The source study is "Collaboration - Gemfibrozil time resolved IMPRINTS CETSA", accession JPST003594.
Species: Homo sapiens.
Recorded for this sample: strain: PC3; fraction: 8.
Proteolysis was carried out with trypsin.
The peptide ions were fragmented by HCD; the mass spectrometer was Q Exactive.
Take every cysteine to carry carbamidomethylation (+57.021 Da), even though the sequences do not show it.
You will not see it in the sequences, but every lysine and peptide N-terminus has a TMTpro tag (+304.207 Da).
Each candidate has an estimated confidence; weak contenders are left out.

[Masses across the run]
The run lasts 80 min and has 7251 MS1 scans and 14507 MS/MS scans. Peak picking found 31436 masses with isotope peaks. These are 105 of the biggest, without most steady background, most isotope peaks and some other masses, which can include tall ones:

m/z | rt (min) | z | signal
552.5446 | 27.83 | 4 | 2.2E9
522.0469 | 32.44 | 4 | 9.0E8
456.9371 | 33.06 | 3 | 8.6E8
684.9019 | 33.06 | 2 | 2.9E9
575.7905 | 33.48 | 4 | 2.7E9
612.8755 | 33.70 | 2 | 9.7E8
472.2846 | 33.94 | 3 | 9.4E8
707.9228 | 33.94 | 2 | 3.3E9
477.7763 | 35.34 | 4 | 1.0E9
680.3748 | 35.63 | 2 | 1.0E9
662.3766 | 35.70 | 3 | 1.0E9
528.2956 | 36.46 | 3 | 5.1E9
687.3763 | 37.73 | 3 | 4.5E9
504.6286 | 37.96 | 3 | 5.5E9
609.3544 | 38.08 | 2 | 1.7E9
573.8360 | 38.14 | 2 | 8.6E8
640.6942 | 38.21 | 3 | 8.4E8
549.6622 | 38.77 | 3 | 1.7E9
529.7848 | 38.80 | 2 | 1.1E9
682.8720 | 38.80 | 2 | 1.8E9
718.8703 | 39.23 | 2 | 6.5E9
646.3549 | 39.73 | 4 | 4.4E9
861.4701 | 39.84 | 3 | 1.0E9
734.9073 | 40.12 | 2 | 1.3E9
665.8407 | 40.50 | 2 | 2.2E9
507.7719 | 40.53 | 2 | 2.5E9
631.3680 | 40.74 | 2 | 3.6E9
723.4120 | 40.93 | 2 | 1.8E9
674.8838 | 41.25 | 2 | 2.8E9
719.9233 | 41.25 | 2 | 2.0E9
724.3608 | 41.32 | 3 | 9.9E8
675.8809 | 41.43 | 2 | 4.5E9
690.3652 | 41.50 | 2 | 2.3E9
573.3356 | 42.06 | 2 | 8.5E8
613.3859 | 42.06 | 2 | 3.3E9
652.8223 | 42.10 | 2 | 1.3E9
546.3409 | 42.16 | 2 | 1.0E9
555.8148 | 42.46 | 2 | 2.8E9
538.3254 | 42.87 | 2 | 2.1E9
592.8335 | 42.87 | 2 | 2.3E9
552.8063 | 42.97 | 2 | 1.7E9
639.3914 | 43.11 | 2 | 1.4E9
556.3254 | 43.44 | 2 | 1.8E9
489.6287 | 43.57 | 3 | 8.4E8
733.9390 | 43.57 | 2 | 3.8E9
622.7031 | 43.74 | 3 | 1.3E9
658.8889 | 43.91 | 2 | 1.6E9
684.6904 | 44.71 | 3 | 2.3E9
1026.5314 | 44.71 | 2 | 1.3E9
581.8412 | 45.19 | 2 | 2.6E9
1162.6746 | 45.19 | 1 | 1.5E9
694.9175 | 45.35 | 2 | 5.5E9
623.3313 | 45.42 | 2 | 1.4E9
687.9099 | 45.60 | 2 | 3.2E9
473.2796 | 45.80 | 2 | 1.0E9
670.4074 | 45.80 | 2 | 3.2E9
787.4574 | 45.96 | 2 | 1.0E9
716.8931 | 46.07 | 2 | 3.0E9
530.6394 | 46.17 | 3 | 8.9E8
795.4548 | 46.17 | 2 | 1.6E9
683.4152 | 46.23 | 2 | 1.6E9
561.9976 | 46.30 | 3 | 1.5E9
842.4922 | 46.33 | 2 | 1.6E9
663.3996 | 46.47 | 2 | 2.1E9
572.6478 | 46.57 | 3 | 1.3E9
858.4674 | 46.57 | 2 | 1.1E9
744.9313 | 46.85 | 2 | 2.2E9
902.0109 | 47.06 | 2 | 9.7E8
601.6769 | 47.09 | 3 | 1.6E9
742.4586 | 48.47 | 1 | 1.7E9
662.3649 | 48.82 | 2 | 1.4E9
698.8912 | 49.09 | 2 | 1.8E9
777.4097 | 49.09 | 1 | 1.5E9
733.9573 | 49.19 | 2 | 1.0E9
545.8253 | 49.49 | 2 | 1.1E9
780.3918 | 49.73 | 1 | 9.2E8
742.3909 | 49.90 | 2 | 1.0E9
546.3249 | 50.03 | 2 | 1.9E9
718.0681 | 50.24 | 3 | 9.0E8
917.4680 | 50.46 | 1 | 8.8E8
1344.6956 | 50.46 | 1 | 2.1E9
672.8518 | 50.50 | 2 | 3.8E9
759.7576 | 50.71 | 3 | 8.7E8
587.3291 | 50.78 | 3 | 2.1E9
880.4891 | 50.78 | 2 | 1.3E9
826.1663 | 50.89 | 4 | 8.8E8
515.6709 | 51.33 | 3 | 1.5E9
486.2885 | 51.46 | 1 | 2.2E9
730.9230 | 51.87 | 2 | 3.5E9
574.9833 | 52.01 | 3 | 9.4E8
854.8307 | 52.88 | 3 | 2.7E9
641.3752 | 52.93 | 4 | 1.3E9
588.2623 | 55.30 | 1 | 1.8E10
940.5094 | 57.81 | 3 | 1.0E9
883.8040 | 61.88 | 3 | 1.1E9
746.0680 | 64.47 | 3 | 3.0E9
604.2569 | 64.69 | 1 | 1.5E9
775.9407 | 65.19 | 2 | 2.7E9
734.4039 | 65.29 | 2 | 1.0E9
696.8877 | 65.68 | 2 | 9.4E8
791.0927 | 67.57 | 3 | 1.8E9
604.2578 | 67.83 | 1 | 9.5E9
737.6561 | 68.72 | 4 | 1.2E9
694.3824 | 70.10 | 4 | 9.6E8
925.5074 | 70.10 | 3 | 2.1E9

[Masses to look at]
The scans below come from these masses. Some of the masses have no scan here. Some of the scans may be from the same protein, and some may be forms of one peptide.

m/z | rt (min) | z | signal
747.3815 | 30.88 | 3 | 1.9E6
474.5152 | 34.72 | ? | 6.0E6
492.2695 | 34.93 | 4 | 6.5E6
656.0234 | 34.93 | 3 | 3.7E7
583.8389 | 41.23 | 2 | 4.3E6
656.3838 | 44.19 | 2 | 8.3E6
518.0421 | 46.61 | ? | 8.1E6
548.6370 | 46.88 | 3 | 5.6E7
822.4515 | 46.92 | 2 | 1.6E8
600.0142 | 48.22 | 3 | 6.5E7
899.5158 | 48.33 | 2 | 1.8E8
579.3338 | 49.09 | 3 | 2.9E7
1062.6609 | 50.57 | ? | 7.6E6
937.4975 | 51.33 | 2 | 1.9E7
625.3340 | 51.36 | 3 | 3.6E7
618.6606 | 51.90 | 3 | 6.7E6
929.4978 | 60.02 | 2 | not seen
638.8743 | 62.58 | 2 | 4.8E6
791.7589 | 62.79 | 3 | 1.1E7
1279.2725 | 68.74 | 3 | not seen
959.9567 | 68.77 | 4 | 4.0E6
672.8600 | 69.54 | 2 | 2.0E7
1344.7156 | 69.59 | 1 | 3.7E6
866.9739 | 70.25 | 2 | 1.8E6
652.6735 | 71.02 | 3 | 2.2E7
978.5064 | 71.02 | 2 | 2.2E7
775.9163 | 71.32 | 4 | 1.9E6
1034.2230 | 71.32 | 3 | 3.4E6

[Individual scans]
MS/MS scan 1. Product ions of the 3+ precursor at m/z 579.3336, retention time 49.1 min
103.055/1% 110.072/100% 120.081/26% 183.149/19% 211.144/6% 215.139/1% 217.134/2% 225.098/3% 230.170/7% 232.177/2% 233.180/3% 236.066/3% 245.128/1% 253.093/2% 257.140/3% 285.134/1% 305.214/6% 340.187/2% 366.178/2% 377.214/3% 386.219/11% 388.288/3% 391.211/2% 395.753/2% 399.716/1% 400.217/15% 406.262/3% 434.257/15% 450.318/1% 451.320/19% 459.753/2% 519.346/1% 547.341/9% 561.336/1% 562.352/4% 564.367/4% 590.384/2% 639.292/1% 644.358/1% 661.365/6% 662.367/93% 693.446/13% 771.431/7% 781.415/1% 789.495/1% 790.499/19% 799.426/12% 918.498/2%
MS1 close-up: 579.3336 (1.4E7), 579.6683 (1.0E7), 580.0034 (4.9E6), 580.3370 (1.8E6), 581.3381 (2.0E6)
Top hit: ELDHFPLEK
Confidence in the match: confident
Source protein: Ferrochelatase, mitochondrial (FECH, P22830)
Peaks accounted for: 110.072 imm H, 662.367 b3, 120.081 imm F, 790.499 y4, 183.149 internal PL-28, 451.320 y1, 434.257 b1, 400.217 b4^2+, 693.446 y3, 799.426 b4, 547.341 b2, 771.431 a4, 211.144 internal PL, 305.214 whole tag, 562.352 y2-18, 225.098 internal DH-28, 406.262 a1, 257.140 internal HF-28, 253.093 internal DH, 391.211 b4-18^2+, 340.187 internal PLE, 395.753 y4^2+, 366.178 internal LDH, 217.134 internal FP-28, 285.134 internal HF, 519.346 a2, 245.128 internal FP, 781.415 b4-18, 644.358 b3-18

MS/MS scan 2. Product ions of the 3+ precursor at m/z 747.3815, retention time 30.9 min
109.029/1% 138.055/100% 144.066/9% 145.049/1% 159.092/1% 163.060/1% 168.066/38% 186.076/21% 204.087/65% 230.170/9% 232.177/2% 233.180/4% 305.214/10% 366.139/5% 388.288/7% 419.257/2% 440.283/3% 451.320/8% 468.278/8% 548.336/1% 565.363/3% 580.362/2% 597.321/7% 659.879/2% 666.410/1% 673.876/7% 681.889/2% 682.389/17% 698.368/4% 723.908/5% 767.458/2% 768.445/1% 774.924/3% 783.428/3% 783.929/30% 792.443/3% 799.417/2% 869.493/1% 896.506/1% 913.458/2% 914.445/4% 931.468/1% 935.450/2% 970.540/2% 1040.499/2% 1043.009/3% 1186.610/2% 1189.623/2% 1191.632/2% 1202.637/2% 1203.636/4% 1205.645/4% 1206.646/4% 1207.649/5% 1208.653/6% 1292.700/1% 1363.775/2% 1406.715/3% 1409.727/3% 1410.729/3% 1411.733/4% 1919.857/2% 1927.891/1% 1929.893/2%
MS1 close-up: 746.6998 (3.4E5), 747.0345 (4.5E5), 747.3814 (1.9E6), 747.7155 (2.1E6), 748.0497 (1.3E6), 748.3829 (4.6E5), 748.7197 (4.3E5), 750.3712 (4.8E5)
Top hit: NNNSSNWGGGRPDEK
Confidence in the match: fairly confident
Source protein: Trinucleotide repeat-containing gene 6B protein (TNRC6B, Q9UPQ9)
Peaks accounted for: 305.214 whole tag, 451.320 y1, 792.443 y4, 580.362 y2, 935.450 b6, 419.257 b1, 159.092 imm W

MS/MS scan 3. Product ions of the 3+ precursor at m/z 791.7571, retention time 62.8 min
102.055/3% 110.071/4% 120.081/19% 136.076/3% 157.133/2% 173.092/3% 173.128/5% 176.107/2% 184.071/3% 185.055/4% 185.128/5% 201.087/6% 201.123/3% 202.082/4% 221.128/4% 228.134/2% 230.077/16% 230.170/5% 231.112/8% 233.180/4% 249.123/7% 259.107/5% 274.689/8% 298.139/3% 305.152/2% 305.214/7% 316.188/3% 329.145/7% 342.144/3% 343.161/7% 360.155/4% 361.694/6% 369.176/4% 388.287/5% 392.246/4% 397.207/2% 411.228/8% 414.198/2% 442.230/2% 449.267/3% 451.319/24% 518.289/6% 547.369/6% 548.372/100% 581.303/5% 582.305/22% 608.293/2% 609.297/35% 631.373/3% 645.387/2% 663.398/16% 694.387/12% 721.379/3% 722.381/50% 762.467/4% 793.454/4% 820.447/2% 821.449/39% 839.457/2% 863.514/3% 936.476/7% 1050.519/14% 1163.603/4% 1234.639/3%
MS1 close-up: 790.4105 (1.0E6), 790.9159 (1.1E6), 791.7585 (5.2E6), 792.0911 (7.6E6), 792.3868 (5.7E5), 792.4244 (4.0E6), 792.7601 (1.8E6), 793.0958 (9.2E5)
Top hit: SGCIVN[Deamidated]NLAEFTVDPK
Confidence in the match: fairly confident
Source protein: Filamin-B (FLNB, O75369)
Peaks accounted for: 548.372 y2, 722.381 b4, 821.449 b5, 609.297 b3, 451.319 y1, 120.081 imm F, 230.077 internal N[Deamidated]N, 663.398 y3, 1050.519 b7, 694.387 a4, 274.689 y2^2+, 231.112 internal FT-18, 249.123 internal FT, 936.476 b6, 329.145 internal VN[Deamidated]N, 305.214 whole tag, 343.161 internal N[Deamidated]NL, 201.087 internal AE, 581.303 a3, 185.128 internal LA, 173.128 internal TV-28, 1163.603 b8, 392.246 b1, 202.082 internal N[Deamidated]N-28, 762.467 y4, 793.454 a5, 221.128 internal FT-28, 449.267 b2, 863.514 y5, 201.123 internal TV, 102.055 imm E, 1234.639 b9, 173.092 internal AE-28, 157.133 internal LA-28, 442.230 internal IVN[Deamidated]N, 228.134 internal NL, 645.387 y3-18, 414.198 internal N[Deamidated]NLA

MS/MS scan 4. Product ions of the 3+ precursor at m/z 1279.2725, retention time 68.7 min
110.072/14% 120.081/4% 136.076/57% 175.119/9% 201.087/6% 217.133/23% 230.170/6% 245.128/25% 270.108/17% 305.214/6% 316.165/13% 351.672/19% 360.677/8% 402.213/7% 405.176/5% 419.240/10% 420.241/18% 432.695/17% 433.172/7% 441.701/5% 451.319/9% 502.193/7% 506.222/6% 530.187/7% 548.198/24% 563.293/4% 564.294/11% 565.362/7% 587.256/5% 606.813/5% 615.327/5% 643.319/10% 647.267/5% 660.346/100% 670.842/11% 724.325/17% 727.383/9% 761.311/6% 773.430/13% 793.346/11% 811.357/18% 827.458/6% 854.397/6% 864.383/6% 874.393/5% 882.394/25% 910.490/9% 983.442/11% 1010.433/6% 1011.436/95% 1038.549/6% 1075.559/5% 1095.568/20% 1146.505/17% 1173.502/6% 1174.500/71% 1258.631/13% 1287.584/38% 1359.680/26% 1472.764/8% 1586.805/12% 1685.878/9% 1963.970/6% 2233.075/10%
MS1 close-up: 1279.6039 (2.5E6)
Top hit: DGSCSAEYIPFAPGDYDVNITYGGAHIPGSPFR as its M+1 isotope
Confidence in the match: confident
Source protein: Filamin-B (FLNB, O75369)
Peaks accounted for: 660.346 y6, 1011.436 b7, 1174.500 b8, 136.076 imm Y, 1287.584 b9, 1359.680 y13, 245.128 y4-17^2+, 882.394 b6, 548.198 internal PGDYD, 1095.568 y11, 420.241 b1, 811.357 b5, 1146.505 a8, 270.108 internal PGD, 724.325 b4, 110.072 imm H, 1258.631 y12, 773.430 y7, 316.165 internal PFA, 1586.805 y15, 564.294 b3, 793.346 b5-18, 983.442 a7, 643.319 y6-17, 419.240 y3, 2233.075 y21, 175.119 y1, 910.490 y8, 1685.878 y16, 1472.764 y14, 402.213 y3-17, 433.172 internal PGDY, 201.087 internal AE, 854.397 a6, 305.214 whole tag, 1963.970 y18, 1038.549 y10, 864.383 b6-18, 647.267 internal PGDYDV, 120.081 imm F, 563.293 y5

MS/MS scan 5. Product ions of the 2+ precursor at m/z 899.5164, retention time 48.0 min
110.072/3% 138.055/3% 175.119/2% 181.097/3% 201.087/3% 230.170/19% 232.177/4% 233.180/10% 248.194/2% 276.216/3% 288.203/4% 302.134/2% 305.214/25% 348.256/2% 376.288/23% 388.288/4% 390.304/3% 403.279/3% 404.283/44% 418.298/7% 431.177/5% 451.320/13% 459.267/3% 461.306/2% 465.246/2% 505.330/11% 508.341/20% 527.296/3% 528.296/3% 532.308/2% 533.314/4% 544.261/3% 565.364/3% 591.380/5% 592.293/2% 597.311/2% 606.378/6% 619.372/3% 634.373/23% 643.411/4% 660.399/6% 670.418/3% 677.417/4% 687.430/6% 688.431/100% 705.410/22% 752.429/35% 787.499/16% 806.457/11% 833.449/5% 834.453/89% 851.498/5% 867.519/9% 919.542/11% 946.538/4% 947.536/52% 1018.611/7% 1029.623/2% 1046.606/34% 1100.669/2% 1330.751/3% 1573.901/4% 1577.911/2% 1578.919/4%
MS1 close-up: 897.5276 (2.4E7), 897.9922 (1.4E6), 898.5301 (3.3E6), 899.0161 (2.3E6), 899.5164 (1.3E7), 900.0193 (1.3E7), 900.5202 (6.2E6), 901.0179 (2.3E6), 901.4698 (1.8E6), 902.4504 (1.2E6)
Top hit: VTEAEIVPM[Oxidation]GK
Confidence in the match: confident
Source protein: Filamin-B (FLNB, O75369)
Peaks accounted for: 688.431 y4-64, 834.453 b5, 947.536 b6, 404.283 b1, 752.429 y4, 1046.606 b7, 305.214 whole tag, 634.373 b3, 376.288 a1, 705.410 b4, 508.341 y2, 787.499 y5-64, 451.320 y1, 919.542 a6, 505.330 b2, 806.457 a5, 867.519 parent-64^2+, 1018.611 a7, 606.378 a3, 591.380 y3-64, 431.177 internal TEAE, 851.498 y5, 677.417 a4, 201.087 internal EA, 1330.751 y10-64, 1029.623 y7-64, 302.134 internal TEA, 1100.669 y8-64

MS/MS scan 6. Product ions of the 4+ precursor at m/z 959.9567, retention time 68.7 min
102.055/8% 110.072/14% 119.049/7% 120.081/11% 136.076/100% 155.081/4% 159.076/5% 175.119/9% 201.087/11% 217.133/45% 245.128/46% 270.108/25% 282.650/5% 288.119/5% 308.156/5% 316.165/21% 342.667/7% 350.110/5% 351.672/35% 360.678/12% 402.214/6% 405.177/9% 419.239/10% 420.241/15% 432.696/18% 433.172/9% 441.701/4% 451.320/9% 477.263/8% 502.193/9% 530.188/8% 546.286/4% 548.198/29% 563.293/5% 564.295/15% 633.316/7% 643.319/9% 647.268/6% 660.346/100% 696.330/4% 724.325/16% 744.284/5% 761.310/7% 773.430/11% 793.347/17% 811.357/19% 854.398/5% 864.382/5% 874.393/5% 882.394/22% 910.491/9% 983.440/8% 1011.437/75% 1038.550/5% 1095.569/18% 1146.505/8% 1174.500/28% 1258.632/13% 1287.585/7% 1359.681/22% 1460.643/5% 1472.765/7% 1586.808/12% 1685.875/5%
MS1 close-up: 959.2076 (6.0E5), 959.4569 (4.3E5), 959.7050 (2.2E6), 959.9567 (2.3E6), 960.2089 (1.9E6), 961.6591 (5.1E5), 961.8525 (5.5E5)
Top hit: DGSCSAEYIPFAPGDYDVNITYGGAHIPGSPFR as its M+2 isotope
Confidence in the match: confident
Source protein: Filamin-B (FLNB, O75369)
Peaks accounted for: 660.346 y6, 136.076 imm Y, 1011.437 b7, 245.128 y4-17^2+, 548.198 internal PGDYD, 1174.500 b8, 270.108 internal PGD, 882.394 b6, 1359.681 y13, 316.165 internal PFA, 811.357 b5, 1095.569 y11, 793.347 b5-18, 724.325 b4, 564.295 b3, 420.241 b1, 110.072 imm H, 1258.632 y12, 1586.808 y15, 773.430 y7, 201.087 internal AE, 120.081 imm F, 419.239 y3, 910.491 y8, 433.172 internal PGDY, 175.119 y1, 643.319 y6-17, 477.263 b2, 102.055 imm E, 983.440 a7, 1146.505 a8, 1287.585 b9, 1472.765 y14, 402.214 y3-17, 647.268 internal PGDYDV, 1685.875 y16, 854.398 a6, 288.119 internal SAE, 1038.550 y10, 563.293 y5, 864.382 b6-18, 159.076 internal SA, 155.081 internal PG, 696.330 a4, 546.286 b3-18

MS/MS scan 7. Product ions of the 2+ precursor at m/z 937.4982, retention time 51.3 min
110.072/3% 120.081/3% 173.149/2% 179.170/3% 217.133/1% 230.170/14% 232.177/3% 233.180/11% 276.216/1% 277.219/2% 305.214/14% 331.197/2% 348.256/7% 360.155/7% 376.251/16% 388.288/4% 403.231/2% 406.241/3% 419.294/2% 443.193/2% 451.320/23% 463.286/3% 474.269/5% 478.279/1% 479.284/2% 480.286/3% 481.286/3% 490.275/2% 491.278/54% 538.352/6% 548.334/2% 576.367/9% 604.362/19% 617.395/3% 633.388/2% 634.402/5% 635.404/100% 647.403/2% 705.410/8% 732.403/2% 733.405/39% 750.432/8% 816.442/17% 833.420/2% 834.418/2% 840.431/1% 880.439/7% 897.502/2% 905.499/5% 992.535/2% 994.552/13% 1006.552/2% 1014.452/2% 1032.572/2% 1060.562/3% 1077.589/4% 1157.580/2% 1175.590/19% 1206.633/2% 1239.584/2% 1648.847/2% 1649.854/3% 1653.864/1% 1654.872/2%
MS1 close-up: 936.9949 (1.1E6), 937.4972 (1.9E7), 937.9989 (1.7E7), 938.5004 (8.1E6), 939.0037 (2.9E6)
Top hit: ADIEM[Oxidation]PFDPSK
Confidence in the match: confident
Source protein: Filamin-B (FLNB, O75369)
Peaks accounted for: 635.404 y3, 491.278 b2, 733.405 b4, 451.320 y1, 604.362 b3, 1175.590 b8-64, 816.442 b5-64, 376.251 b1, 305.214 whole tag, 994.552 y6, 576.367 a3, 705.410 a4, 750.432 y4, 348.256 a1, 360.155 internal PFD, 880.439 b5, 538.352 y2, 905.499 parent-64^2+, 1077.589 y7-64, 617.395 y3-18, 1060.562 b7-64, 120.081 imm F, 463.286 a2, 1239.584 b8, 897.502 y5, 1206.633 y8-64

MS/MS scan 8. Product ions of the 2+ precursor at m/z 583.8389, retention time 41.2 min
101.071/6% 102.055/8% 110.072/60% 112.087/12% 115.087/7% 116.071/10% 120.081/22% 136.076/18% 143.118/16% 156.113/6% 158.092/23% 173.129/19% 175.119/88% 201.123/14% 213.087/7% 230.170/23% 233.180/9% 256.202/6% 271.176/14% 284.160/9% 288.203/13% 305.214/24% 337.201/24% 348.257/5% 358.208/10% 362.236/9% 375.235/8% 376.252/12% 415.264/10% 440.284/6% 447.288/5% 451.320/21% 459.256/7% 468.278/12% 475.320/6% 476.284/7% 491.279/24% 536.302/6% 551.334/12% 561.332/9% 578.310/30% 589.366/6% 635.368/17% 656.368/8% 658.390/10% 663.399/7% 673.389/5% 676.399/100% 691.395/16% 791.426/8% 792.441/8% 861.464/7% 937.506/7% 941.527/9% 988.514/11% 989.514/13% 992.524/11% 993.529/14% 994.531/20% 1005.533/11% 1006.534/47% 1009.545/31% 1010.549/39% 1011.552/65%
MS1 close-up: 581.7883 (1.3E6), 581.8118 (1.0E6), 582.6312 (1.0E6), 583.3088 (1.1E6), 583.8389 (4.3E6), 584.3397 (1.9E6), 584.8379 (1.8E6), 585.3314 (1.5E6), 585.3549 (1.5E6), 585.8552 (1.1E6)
Top hit: ADSLTSLR
Confidence in the match: confident
Source protein: Transcription factor BTF3 (BTF3, P20290) (or a close relative)
Peaks accounted for: 676.399 y6, 175.119 y1, 578.310 b3, 305.214 whole tag, 491.279 b2, 158.092 y1-17, 691.395 b4, 271.176 y2-17, 288.203 y2, 376.252 b1, 112.087 imm R-17, 658.390 y6-18, 358.208 y3-17, 375.235 y3, 792.441 b5, 791.426 y7, 861.464 b6-18, 476.284 y4, 459.256 y4-17, 663.399 a4, 589.366 y5, 673.389 b4-18, 348.257 a1

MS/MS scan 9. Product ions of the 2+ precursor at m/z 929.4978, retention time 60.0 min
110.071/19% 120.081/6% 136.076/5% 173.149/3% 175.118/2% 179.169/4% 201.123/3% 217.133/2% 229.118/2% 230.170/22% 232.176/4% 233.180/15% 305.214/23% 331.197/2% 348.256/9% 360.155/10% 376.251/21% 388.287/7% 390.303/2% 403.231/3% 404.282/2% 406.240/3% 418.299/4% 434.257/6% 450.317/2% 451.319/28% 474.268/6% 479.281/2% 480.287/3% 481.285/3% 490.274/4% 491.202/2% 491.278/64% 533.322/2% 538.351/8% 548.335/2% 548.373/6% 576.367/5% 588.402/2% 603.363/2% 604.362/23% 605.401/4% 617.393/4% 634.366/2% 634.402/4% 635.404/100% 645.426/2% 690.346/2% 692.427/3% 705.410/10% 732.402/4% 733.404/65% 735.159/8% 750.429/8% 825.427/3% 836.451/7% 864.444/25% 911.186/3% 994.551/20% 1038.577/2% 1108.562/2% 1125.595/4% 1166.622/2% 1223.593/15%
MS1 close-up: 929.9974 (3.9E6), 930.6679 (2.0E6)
Compared with scan 7, the neutral mass is about 16.00 Da lighter. Recurring here: scan 7's b2, b3, b4, y1, y2, y3, y4 and y6. Shifted by that mass: that scan's b5 to 864.444, b8 to 1223.593.
Top hit: ADIEMPFDPSK
Confidence in the match: confident
Source protein: Filamin-B (FLNB, O75369)
Peaks accounted for: 635.404 y3, 733.404 b4, 491.278 b2, 451.319 y1, 864.444 b5, 305.214 whole tag, 604.362 b3, 376.251 b1, 994.551 y6, 1223.593 b8, 360.155 internal PFD, 705.410 a4, 348.256 a1, 538.351 y2, 750.429 y4, 836.451 a5, 120.081 imm F, 576.367 a3, 617.393 y3-18, 1125.595 y7, 201.123 internal DI-28, 1108.562 b7, 229.118 internal DI

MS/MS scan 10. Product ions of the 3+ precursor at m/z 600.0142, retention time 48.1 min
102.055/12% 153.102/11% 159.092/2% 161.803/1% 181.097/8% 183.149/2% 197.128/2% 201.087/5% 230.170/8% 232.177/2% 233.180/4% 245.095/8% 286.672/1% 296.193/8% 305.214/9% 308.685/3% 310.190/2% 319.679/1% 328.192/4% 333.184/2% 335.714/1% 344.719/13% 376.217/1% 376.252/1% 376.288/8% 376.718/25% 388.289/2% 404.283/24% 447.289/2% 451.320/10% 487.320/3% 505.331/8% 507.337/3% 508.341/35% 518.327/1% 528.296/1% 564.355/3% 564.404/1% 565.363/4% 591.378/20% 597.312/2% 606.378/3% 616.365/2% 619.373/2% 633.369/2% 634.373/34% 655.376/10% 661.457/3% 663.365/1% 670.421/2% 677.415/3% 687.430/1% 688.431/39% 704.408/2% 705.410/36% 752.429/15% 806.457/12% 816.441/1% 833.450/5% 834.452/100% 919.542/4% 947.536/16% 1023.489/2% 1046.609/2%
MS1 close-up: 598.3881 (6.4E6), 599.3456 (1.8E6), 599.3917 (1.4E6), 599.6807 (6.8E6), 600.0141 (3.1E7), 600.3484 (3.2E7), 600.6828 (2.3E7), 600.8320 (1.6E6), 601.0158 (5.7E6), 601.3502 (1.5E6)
The same neutral mass as scan 5, in a different charge state and at about the same time. The peaks in common include scan 5's b3, b4, b5, b6, b7, y1, y2 and y4.
Top hit: VTEAEIVPM[Oxidation]GK
Confidence in the match: confident
Source protein: Filamin-B (FLNB, O75369)
Peaks accounted for: 834.452 b5, 688.431 y4-64, 705.410 b4, 508.341 y2, 634.373 b3, 376.718 y4^2+, 404.283 b1, 591.378 y3-64, 947.536 b6, 752.429 y4, 344.719 y4-64^2+, 102.055 imm E, 806.457 a5, 451.320 y1, 655.376 y3, 305.214 whole tag, 296.193 y3-64^2+, 245.095 internal PM[Oxidation], 505.331 b2, 376.288 a1, 201.087 internal EA, 328.192 y3^2+, 919.542 a6, 606.378 a3, 677.415 a4, 487.320 b2-18, 616.365 b3-18, 197.128 internal VP, 1046.609 b7, 816.441 b5-18, 319.679 y3-17^2+

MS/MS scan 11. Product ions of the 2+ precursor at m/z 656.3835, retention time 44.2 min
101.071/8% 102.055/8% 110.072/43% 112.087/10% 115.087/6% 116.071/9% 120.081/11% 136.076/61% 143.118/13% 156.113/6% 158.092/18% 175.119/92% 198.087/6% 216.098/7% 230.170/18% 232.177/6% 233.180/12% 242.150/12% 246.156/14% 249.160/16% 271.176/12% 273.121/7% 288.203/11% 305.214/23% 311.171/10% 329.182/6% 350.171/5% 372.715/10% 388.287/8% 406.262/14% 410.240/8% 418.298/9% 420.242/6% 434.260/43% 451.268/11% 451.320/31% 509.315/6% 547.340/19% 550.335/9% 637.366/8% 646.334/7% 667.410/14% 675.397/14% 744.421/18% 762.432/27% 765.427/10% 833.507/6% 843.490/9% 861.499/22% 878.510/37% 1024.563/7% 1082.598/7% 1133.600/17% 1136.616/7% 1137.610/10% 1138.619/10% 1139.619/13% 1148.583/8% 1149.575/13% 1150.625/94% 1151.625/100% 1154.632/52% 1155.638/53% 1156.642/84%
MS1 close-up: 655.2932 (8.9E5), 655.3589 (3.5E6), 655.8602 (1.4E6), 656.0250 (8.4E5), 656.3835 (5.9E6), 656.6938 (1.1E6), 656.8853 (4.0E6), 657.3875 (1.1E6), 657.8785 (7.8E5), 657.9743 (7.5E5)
Top hit: EIQSVYIR
Confidence in the match: confident
Source protein: Pygopus homolog 2 (PYGO2, Q9BRQ0)
Peaks accounted for: 175.119 y1, 136.076 imm Y, 434.260 b1, 878.510 y7, 762.432 b4, 305.214 whole tag, 861.499 b5, 547.340 b2, 744.421 b4-18, 158.092 y1-17, 406.262 a1, 675.397 b3, 271.176 y2-17, 451.268 y3, 288.203 y2, 112.087 imm R-17, 311.171 internal IQS-18, 765.427 y6, 550.335 y4, 843.490 b5-18, 101.071 imm Q, 637.366 y5, 102.055 imm E, 1024.563 b6, 833.507 a5, 329.182 internal IQS, 350.171 internal SVY

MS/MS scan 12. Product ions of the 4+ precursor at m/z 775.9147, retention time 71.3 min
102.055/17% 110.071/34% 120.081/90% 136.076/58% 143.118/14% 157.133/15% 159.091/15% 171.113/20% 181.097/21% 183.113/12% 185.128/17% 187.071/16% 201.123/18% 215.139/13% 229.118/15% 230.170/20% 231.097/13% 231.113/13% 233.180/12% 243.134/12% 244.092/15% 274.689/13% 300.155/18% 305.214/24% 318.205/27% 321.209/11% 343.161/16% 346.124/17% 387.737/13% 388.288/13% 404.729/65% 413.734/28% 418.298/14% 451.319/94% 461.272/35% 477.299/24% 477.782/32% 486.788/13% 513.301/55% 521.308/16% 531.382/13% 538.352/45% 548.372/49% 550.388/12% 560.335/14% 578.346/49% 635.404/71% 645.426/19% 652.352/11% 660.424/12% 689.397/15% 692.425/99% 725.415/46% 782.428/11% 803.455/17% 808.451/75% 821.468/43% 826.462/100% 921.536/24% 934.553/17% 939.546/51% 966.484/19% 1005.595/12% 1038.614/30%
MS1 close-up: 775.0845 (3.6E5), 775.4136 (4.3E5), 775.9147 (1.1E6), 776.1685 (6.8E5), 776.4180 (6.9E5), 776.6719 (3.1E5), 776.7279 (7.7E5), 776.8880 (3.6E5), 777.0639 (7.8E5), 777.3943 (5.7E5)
Top hit: TATFTIVTEDAGEGGLDLAIEGPSK
Confidence in the match: fairly confident
Source protein: Filamin-B (FLNB, O75369)
Peaks accounted for: 826.462 b5, 692.425 y4, 451.319 y1, 120.081 imm F, 808.451 b5-18, 635.404 y3, 939.546 b6, 578.346 b3, 725.415 b4, 538.352 y2, 821.468 y5, 461.272 internal FTIV, 1038.614 b7, 318.205 y3^2+, 305.214 whole tag, 477.299 b2, 921.536 b6-18, 171.113 internal GL, 201.123 internal VT, 300.155 internal DLA, 346.124 internal TED, 934.553 y6, 185.128 internal LA, 803.455 y5-18, 102.055 imm E, 343.161 internal GGLD, 187.071 internal DA, 244.092 internal DAG, 157.133 internal LA-28, 229.118 internal LD, 560.335 b3-18, 143.118 internal GL-28, 215.139 internal TI, 231.097 internal TE, 1005.595 y7, 183.113 internal VT-18, 243.134 internal IE

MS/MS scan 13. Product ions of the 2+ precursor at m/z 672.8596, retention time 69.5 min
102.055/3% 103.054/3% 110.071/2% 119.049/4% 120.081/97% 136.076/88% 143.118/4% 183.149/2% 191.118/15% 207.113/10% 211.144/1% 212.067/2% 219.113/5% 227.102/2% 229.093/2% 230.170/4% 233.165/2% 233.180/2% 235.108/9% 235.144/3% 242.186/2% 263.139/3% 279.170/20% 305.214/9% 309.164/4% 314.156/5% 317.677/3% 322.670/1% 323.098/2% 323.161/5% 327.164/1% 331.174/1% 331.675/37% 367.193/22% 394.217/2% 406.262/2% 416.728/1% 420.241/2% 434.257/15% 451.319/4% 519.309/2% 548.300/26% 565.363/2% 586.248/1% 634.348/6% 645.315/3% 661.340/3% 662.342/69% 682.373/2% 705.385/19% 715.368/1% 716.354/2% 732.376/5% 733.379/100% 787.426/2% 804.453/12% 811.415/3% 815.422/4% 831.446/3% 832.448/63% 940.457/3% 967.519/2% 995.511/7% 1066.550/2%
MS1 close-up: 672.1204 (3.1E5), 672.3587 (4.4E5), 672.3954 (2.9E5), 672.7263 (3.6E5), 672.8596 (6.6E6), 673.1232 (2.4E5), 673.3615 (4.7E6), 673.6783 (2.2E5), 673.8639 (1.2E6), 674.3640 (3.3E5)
Top hit: ENNAVYAFL
Confidence in the match: confident
Source protein: Adapter SH3BGRL (SH3BGRL, O75368)
Peaks accounted for: 733.379 b4, 120.081 imm F, 136.076 imm Y, 662.342 b3, 832.448 b5, 548.300 b2, 279.170 y2, 705.385 a4, 434.257 b1, 191.118 internal AF-28, 804.453 a5, 207.113 internal YA-28, 235.108 internal YA, 305.214 whole tag, 995.511 b6, 634.348 a3, 219.113 internal AF, 815.422 b5-17, 235.144 internal VY-28, 263.139 internal VY, 645.315 b3-17, 102.055 imm E, 406.262 a1, 967.519 a6, 716.354 b4-17, 229.093 internal NN, 1066.550 b7, 715.368 b4-18

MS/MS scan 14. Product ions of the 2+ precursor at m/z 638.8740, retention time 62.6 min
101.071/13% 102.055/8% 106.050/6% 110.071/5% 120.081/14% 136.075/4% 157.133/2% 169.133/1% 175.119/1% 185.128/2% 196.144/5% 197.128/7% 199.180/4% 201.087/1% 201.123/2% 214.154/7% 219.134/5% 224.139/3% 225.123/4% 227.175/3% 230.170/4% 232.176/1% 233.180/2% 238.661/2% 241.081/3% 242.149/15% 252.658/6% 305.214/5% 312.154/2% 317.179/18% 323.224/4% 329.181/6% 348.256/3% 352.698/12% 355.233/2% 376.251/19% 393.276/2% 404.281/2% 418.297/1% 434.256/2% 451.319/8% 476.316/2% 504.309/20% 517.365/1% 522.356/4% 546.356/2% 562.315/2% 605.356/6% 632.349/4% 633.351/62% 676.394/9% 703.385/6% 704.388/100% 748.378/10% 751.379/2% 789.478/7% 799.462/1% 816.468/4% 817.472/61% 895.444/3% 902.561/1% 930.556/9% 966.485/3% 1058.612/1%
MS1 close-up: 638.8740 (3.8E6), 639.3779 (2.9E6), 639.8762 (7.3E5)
Top hit: AQEALLQLS
Confidence in the match: confident
Source protein: Perilipin-3 (PLIN3, O60664)
Peaks accounted for: 704.388 b4, 633.351 b3, 817.472 b5, 504.309 b2, 376.251 b1, 242.149 internal LQ, 101.071 imm Q, 676.394 a4, 930.556 b6, 102.055 imm E, 789.478 a5, 214.154 internal LQ-28, 329.181 y3-18, 106.050 y1, 605.356 a3, 305.214 whole tag, 219.134 y2, 199.180 internal LL-28, 227.175 internal LL, 348.256 a1, 355.233 internal LLQ, 201.123 y2-18, 476.316 a2, 185.128 internal AL, 157.133 internal AL-28, 1058.612 b7, 902.561 a6, 201.087 internal EA, 799.462 b5-18

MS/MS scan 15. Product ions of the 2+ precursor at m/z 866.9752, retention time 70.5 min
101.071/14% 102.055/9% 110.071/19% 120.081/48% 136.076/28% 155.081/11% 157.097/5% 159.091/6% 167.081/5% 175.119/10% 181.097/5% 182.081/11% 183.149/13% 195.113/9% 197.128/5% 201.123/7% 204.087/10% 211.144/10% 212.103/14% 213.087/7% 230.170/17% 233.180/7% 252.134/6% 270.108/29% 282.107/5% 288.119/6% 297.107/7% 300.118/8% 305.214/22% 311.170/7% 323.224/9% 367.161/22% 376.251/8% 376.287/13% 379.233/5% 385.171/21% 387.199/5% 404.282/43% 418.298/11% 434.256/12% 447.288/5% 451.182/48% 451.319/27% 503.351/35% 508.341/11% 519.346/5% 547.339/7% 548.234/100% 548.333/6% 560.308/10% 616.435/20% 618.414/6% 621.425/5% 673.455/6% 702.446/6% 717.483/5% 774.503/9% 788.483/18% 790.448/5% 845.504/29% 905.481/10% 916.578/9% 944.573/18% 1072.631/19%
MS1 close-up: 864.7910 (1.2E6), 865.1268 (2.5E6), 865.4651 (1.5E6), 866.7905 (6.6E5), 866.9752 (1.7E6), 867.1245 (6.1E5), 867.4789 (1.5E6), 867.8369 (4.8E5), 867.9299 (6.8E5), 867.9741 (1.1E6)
Top hit: VVLGDGVQLPPGDY
Confidence in the match: confident
Source protein: Eukaryotic translation initiation factor 4E-binding protein 1 (EIF4EBP1, Q13541)
Peaks accounted for: 548.234 y5, 451.182 y4, 404.282 b1, 503.351 b2, 845.504 b6, 270.108 internal PGD, 136.076 imm Y, 367.161 internal PPGD, 305.214 whole tag, 616.435 b3, 1072.631 b8, 944.573 b7, 788.483 b5, 101.071 imm Q, 183.149 internal LP-28, 376.287 a1, 155.081 internal PG, 182.081 y1, 211.144 internal LP, 195.113 internal PP, 916.578 a7, 297.107 y2, 252.134 internal PPG, 673.455 b4, 157.097 internal GV

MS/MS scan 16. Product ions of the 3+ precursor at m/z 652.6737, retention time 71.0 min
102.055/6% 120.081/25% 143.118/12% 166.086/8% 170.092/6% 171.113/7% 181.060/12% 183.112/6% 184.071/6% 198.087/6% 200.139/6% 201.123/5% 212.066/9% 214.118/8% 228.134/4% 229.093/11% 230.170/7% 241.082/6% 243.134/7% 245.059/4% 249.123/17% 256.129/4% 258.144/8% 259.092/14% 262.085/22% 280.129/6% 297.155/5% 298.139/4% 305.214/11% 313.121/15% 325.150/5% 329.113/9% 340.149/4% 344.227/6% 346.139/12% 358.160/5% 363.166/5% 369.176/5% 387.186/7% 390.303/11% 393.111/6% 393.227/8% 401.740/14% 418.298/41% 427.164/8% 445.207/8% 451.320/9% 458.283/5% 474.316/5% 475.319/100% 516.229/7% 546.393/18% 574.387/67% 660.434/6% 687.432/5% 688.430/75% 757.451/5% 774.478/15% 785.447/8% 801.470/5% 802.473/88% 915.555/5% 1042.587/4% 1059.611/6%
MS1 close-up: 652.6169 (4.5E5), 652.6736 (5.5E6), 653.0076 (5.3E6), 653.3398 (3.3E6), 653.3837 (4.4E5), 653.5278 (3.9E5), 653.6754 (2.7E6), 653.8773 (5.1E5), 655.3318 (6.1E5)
Top hit: LGVNNISGIEEVNM[Oxidation]F
Confidence in the match: confident
Source protein: Transcription factor BTF3 (BTF3, P20290)
Peaks accounted for: 475.319 b2, 802.473 b5, 688.430 b4, 574.387 b3, 418.298 b1, 120.081 imm F, 262.085 internal NM[Oxidation], 546.393 a3, 249.123 y2-64, 313.121 y2, 774.478 a5, 259.092 internal EE, 143.118 internal GI-28, 305.214 whole tag, 229.093 internal NN, 390.303 a1, 166.086 y1, 258.144 internal ISG, 214.118 internal VN, 785.447 b5-17, 427.164 y3, 387.186 internal SGIE, 171.113 internal GI, 243.134 internal IE, 660.434 a4, 102.055 imm E, 241.082 internal EE-18, 183.112 internal IS-18, 200.139 internal NI-28, 1059.611 b8, 915.555 b6, 201.123 internal IS, 363.166 y3-64, 358.160 internal EEV, 228.134 internal NI, 1042.587 b8-17, 340.149 internal EEV-18

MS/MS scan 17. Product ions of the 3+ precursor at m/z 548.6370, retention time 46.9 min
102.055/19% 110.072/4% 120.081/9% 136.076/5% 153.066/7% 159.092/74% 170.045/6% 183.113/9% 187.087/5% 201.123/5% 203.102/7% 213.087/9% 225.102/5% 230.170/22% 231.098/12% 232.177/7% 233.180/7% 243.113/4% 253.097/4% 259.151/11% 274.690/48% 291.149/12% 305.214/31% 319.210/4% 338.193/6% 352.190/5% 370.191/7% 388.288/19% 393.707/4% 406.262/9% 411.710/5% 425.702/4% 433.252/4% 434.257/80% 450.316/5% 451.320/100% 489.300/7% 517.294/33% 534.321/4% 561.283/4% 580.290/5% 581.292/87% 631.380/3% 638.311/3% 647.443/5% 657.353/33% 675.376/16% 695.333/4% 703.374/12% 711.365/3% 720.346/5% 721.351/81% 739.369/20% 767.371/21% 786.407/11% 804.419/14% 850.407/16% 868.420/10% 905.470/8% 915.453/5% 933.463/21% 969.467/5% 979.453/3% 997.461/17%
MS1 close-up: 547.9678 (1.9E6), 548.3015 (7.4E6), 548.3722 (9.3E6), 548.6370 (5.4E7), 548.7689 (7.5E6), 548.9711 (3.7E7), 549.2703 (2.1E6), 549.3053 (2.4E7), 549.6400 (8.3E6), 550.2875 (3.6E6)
Top hit: EM[Oxidation]WTEVPK
Confidence in the match: confident
Source protein: Small nuclear ribonucleoprotein Sm D2 (SNRPD2, P62316)
Peaks accounted for: 451.320 y1, 581.292 b2, 434.257 b1, 159.092 imm W, 274.690 y2^2+, 517.294 b2-64, 305.214 whole tag, 767.371 b3, 933.463 b5-64, 102.055 imm E, 997.461 b5, 850.407 b4-18, 804.419 b4-64, 231.098 internal TE, 703.374 b3-64, 868.420 b4, 213.087 internal TE-18, 406.262 a1, 203.102 internal TE-28, 969.467 a5, 647.443 y3, 979.453 b5-18

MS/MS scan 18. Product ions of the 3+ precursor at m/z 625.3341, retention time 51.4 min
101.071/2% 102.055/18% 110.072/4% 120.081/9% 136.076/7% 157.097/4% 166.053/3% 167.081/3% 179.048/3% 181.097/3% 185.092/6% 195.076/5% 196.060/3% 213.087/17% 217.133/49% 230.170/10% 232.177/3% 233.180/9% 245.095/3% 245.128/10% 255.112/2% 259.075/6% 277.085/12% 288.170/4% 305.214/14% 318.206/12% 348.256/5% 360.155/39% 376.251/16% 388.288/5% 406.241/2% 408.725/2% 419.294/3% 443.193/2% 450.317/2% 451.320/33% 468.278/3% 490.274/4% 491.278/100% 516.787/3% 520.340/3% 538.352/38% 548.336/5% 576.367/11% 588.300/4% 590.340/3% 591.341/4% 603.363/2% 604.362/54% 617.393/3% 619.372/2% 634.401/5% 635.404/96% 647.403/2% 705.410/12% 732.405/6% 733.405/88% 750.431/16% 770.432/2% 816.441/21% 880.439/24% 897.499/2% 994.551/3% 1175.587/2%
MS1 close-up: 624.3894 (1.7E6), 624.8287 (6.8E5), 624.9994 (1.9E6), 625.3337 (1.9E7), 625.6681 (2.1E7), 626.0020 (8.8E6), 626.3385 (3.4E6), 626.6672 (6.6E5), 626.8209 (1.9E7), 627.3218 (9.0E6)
Same neutral mass as scan 7, in a different charge state and at about the same time. Recurring here: that scan's b4, b5, y1, y2, y3, y4, y5 and y6.
Top hit: ADIEM[Oxidation]PFDPSK
Confidence in the match: confident
Source protein: Filamin-B (FLNB, O75369)
Peaks accounted for: 491.278 b2, 635.404 y3, 733.405 b4, 604.362 b3, 217.133 internal PF-28, 360.155 internal PFD, 538.352 y2, 451.320 y1, 880.439 b5, 816.441 b5-64, 102.055 imm E, 213.087 internal DP, 750.431 y4, 376.251 b1, 305.214 whole tag, 318.206 y3^2+, 277.085 internal EM[Oxidation], 705.410 a4, 576.367 a3, 245.128 internal PF, 120.081 imm F, 185.092 internal PS, 259.075 internal EM[Oxidation]-18, 348.256 a1, 157.097 internal PS-28, 617.393 y3-18, 520.340 y2-18, 245.095 internal M[Oxidation]P, 994.551 y6, 167.081 internal PS-18, 897.499 y5, 1175.587 b8-64

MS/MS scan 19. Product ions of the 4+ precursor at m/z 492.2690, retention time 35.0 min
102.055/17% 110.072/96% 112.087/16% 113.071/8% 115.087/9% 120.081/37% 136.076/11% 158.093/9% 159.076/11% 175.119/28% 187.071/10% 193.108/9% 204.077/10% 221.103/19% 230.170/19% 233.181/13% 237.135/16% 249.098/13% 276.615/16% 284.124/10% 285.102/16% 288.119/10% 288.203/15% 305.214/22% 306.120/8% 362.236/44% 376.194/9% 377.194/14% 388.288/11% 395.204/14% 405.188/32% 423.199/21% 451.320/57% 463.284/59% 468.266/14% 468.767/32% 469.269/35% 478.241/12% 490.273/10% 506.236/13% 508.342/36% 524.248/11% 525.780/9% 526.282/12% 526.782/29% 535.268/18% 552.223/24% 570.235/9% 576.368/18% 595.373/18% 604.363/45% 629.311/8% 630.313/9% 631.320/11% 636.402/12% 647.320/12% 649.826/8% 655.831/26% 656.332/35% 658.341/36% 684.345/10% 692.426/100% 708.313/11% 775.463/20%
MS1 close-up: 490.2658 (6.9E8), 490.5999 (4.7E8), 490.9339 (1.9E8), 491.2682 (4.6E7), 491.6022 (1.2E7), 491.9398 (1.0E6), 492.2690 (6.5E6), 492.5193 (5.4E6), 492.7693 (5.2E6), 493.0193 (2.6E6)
Top hit: GEITGEVHM[Oxidation]PSGK
Confidence in the match: confident
Source protein: Filamin-B (FLNB, O75369)
Peaks accounted for: 692.426 y4, 110.072 imm H, 463.284 a2, 451.320 y1, 604.363 b3, 362.236 b1, 508.342 y2, 305.214 whole tag, 423.199 internal GEVH, 775.463 y5-64, 576.368 a3, 595.373 y3, 102.055 imm E, 288.119 internal TGE

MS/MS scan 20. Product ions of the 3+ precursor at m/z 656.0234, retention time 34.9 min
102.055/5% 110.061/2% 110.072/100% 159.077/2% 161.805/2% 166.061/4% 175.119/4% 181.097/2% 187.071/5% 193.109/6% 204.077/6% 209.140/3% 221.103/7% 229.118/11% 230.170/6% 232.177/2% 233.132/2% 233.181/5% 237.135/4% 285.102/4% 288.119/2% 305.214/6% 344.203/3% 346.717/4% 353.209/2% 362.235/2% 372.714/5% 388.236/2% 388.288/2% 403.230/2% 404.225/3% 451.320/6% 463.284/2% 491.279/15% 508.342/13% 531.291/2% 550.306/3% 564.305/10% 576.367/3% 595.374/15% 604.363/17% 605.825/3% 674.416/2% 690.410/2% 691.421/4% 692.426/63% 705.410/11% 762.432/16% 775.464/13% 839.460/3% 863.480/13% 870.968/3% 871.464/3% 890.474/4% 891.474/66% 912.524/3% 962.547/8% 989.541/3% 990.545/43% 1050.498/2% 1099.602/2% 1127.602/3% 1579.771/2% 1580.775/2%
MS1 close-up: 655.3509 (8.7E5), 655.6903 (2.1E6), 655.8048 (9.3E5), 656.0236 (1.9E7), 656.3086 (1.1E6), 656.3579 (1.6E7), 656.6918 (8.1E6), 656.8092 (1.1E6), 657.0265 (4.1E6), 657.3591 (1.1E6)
The same neutral mass as scan 19, at another charge and at about the same time. Shared peaks include scan 19's b1, b3, y1, y2, y3 and y4.
Top hit: GEITGEVHM[Oxidation]PSGK
Confidence in the match: confident
Source protein: Filamin-B (FLNB, O75369)
Peaks accounted for: 110.072 imm H, 891.474 b6, 692.426 y4, 990.545 b7, 604.363 b3, 762.432 b5, 595.374 y3, 491.279 b2, 775.464 y5-64, 863.480 a6, 508.342 y2, 705.410 b4, 229.118 internal EV, 564.305 b8^2+, 962.547 a7, 451.320 y1, 305.214 whole tag, 187.071 internal GE, 102.055 imm E, 237.135 internal VH, 285.102 internal HM[Oxidation], 346.717 y4^2+, 576.367 a3, 1127.602 b8, 912.524 y6-64, 209.140 internal VH-28, 839.460 y5, 674.416 y4-18, 362.235 b1, 288.119 internal TGE, 463.284 a2, 159.077 internal TG, 1099.602 a8

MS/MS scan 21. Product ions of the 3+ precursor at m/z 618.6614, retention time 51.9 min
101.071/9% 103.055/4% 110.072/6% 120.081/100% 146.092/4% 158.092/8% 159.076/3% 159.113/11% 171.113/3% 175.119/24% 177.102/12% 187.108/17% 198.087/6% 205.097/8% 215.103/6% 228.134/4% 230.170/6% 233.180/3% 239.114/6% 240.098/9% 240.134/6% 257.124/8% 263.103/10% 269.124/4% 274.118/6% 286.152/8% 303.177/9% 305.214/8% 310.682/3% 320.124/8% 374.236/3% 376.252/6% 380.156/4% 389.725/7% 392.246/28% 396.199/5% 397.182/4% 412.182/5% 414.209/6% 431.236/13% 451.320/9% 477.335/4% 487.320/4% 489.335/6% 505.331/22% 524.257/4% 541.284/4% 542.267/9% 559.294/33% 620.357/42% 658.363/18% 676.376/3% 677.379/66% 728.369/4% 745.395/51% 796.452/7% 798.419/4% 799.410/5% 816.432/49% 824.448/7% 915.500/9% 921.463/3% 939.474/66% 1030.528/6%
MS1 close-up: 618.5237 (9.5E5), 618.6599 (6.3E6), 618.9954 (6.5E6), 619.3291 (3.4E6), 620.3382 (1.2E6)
Top hit: SLDGFDVASVQQQR
Confidence in the match: confident
Source protein: Perilipin-3 (PLIN3, O60664)
Peaks accounted for: 120.081 imm F, 939.474 b6, 677.379 b4, 745.395 y6, 816.432 y7, 620.357 b3, 559.294 y4, 392.246 b1, 175.119 y1, 505.331 b2, 658.363 y5, 187.108 internal SV, 431.236 y3, 177.102 internal GF-28, 159.113 internal SV-28, 263.103 internal FD, 101.071 imm Q, 915.500 y8, 542.267 y4-17, 303.177 y2, 286.152 y2-17, 257.124 internal QQ, 205.097 internal GF, 305.214 whole tag, 158.092 y1-17, 320.124 internal DGF, 824.448 b5, 796.452 a5, 1030.528 y9, 414.209 y3-17, 215.103 internal DV, 799.410 y7-17, 477.335 a2, 728.369 y6-17, 798.419 y7-18, 228.134 internal VQ, 487.320 b2-18, 541.284 y4-18, 171.113 internal VA, 921.463 b6-18, 159.076 internal AS

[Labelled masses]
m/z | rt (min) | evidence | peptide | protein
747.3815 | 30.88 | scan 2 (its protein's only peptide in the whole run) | NNNSSNWGGGRPDEK | TNRC6B (rests on one peptide)
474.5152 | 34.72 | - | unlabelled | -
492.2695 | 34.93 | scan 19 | GEITGEVHM[Oxidation]PSGK | FLNB
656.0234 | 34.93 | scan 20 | GEITGEVHM[Oxidation]PSGK | FLNB
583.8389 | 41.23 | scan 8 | ADSLTSLR | BTF3 (or a close relative)
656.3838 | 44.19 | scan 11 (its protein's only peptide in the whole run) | EIQSVYIR | PYGO2 (rests on one peptide)
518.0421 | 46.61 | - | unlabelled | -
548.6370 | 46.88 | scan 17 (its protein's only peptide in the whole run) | EM[Oxidation]WTEVPK | SNRPD2 (rests on one peptide)
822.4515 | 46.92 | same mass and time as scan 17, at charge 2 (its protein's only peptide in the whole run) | EM[Oxidation]WTEVPK | SNRPD2 (rests on one peptide)
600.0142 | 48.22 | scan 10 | VTEAEIVPM[Oxidation]GK | FLNB
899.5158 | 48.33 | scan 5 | VTEAEIVPM[Oxidation]GK | FLNB
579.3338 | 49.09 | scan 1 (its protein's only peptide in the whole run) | ELDHFPLEK | FECH (rests on one peptide)
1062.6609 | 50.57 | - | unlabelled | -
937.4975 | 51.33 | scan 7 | ADIEM[Oxidation]PFDPSK | FLNB
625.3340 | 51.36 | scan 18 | ADIEM[Oxidation]PFDPSK | FLNB
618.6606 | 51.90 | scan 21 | SLDGFDVASVQQQR | PLIN3
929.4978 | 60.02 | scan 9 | ADIEMPFDPSK | FLNB
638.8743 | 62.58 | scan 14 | AQEALLQLS | PLIN3
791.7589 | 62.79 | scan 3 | SGCIVN[Deamidated]NLAEFTVDPK | FLNB
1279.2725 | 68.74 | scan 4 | DGSCSAEYIPFAPGDYDVNITYGGAHIPGSPFR as its M+1 isotope | FLNB
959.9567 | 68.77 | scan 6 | DGSCSAEYIPFAPGDYDVNITYGGAHIPGSPFR as its M+2 isotope | FLNB
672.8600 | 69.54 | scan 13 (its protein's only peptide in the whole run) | ENNAVYAFL | SH3BGRL (rests on one peptide)
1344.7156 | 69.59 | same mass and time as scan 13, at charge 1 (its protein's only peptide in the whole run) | ENNAVYAFL | SH3BGRL (rests on one peptide)
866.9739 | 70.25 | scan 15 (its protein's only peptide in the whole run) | VVLGDGVQLPPGDY | EIF4EBP1 (rests on one peptide)
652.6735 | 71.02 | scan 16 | LGVNNISGIEEVNM[Oxidation]F | BTF3
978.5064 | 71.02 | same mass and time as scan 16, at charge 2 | LGVNNISGIEEVNM[Oxidation]F | BTF3
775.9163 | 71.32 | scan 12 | TATFTIVTEDAGEGGLDLAIEGPSK | FLNB
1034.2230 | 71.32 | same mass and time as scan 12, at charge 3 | TATFTIVTEDAGEGGLDLAIEGPSK | FLNB

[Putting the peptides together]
- Scans 3, 4, 5, 6, 7, 9, 10, 12, 18, 19 and 20: 6 peptides of Filamin-B (FLNB, O75369). These scans cover residues 658-673, 1125-1135, 1380-1412, 1758-1770, 1839-1863 and 2140-2150 of its 2602 residues.
- Scans 8 and 16: 2 peptides of Transcription factor BTF3 (BTF3, P20290). These scans cover residues 95-109 and 156-163 of its 206 residues. 1 of the peptides could also come from a close relative.
- Scans 14 and 21: 2 peptides of Perilipin-3 (PLIN3, O60664). These scans cover residues 217-230 and 265-273 of its 434 residues.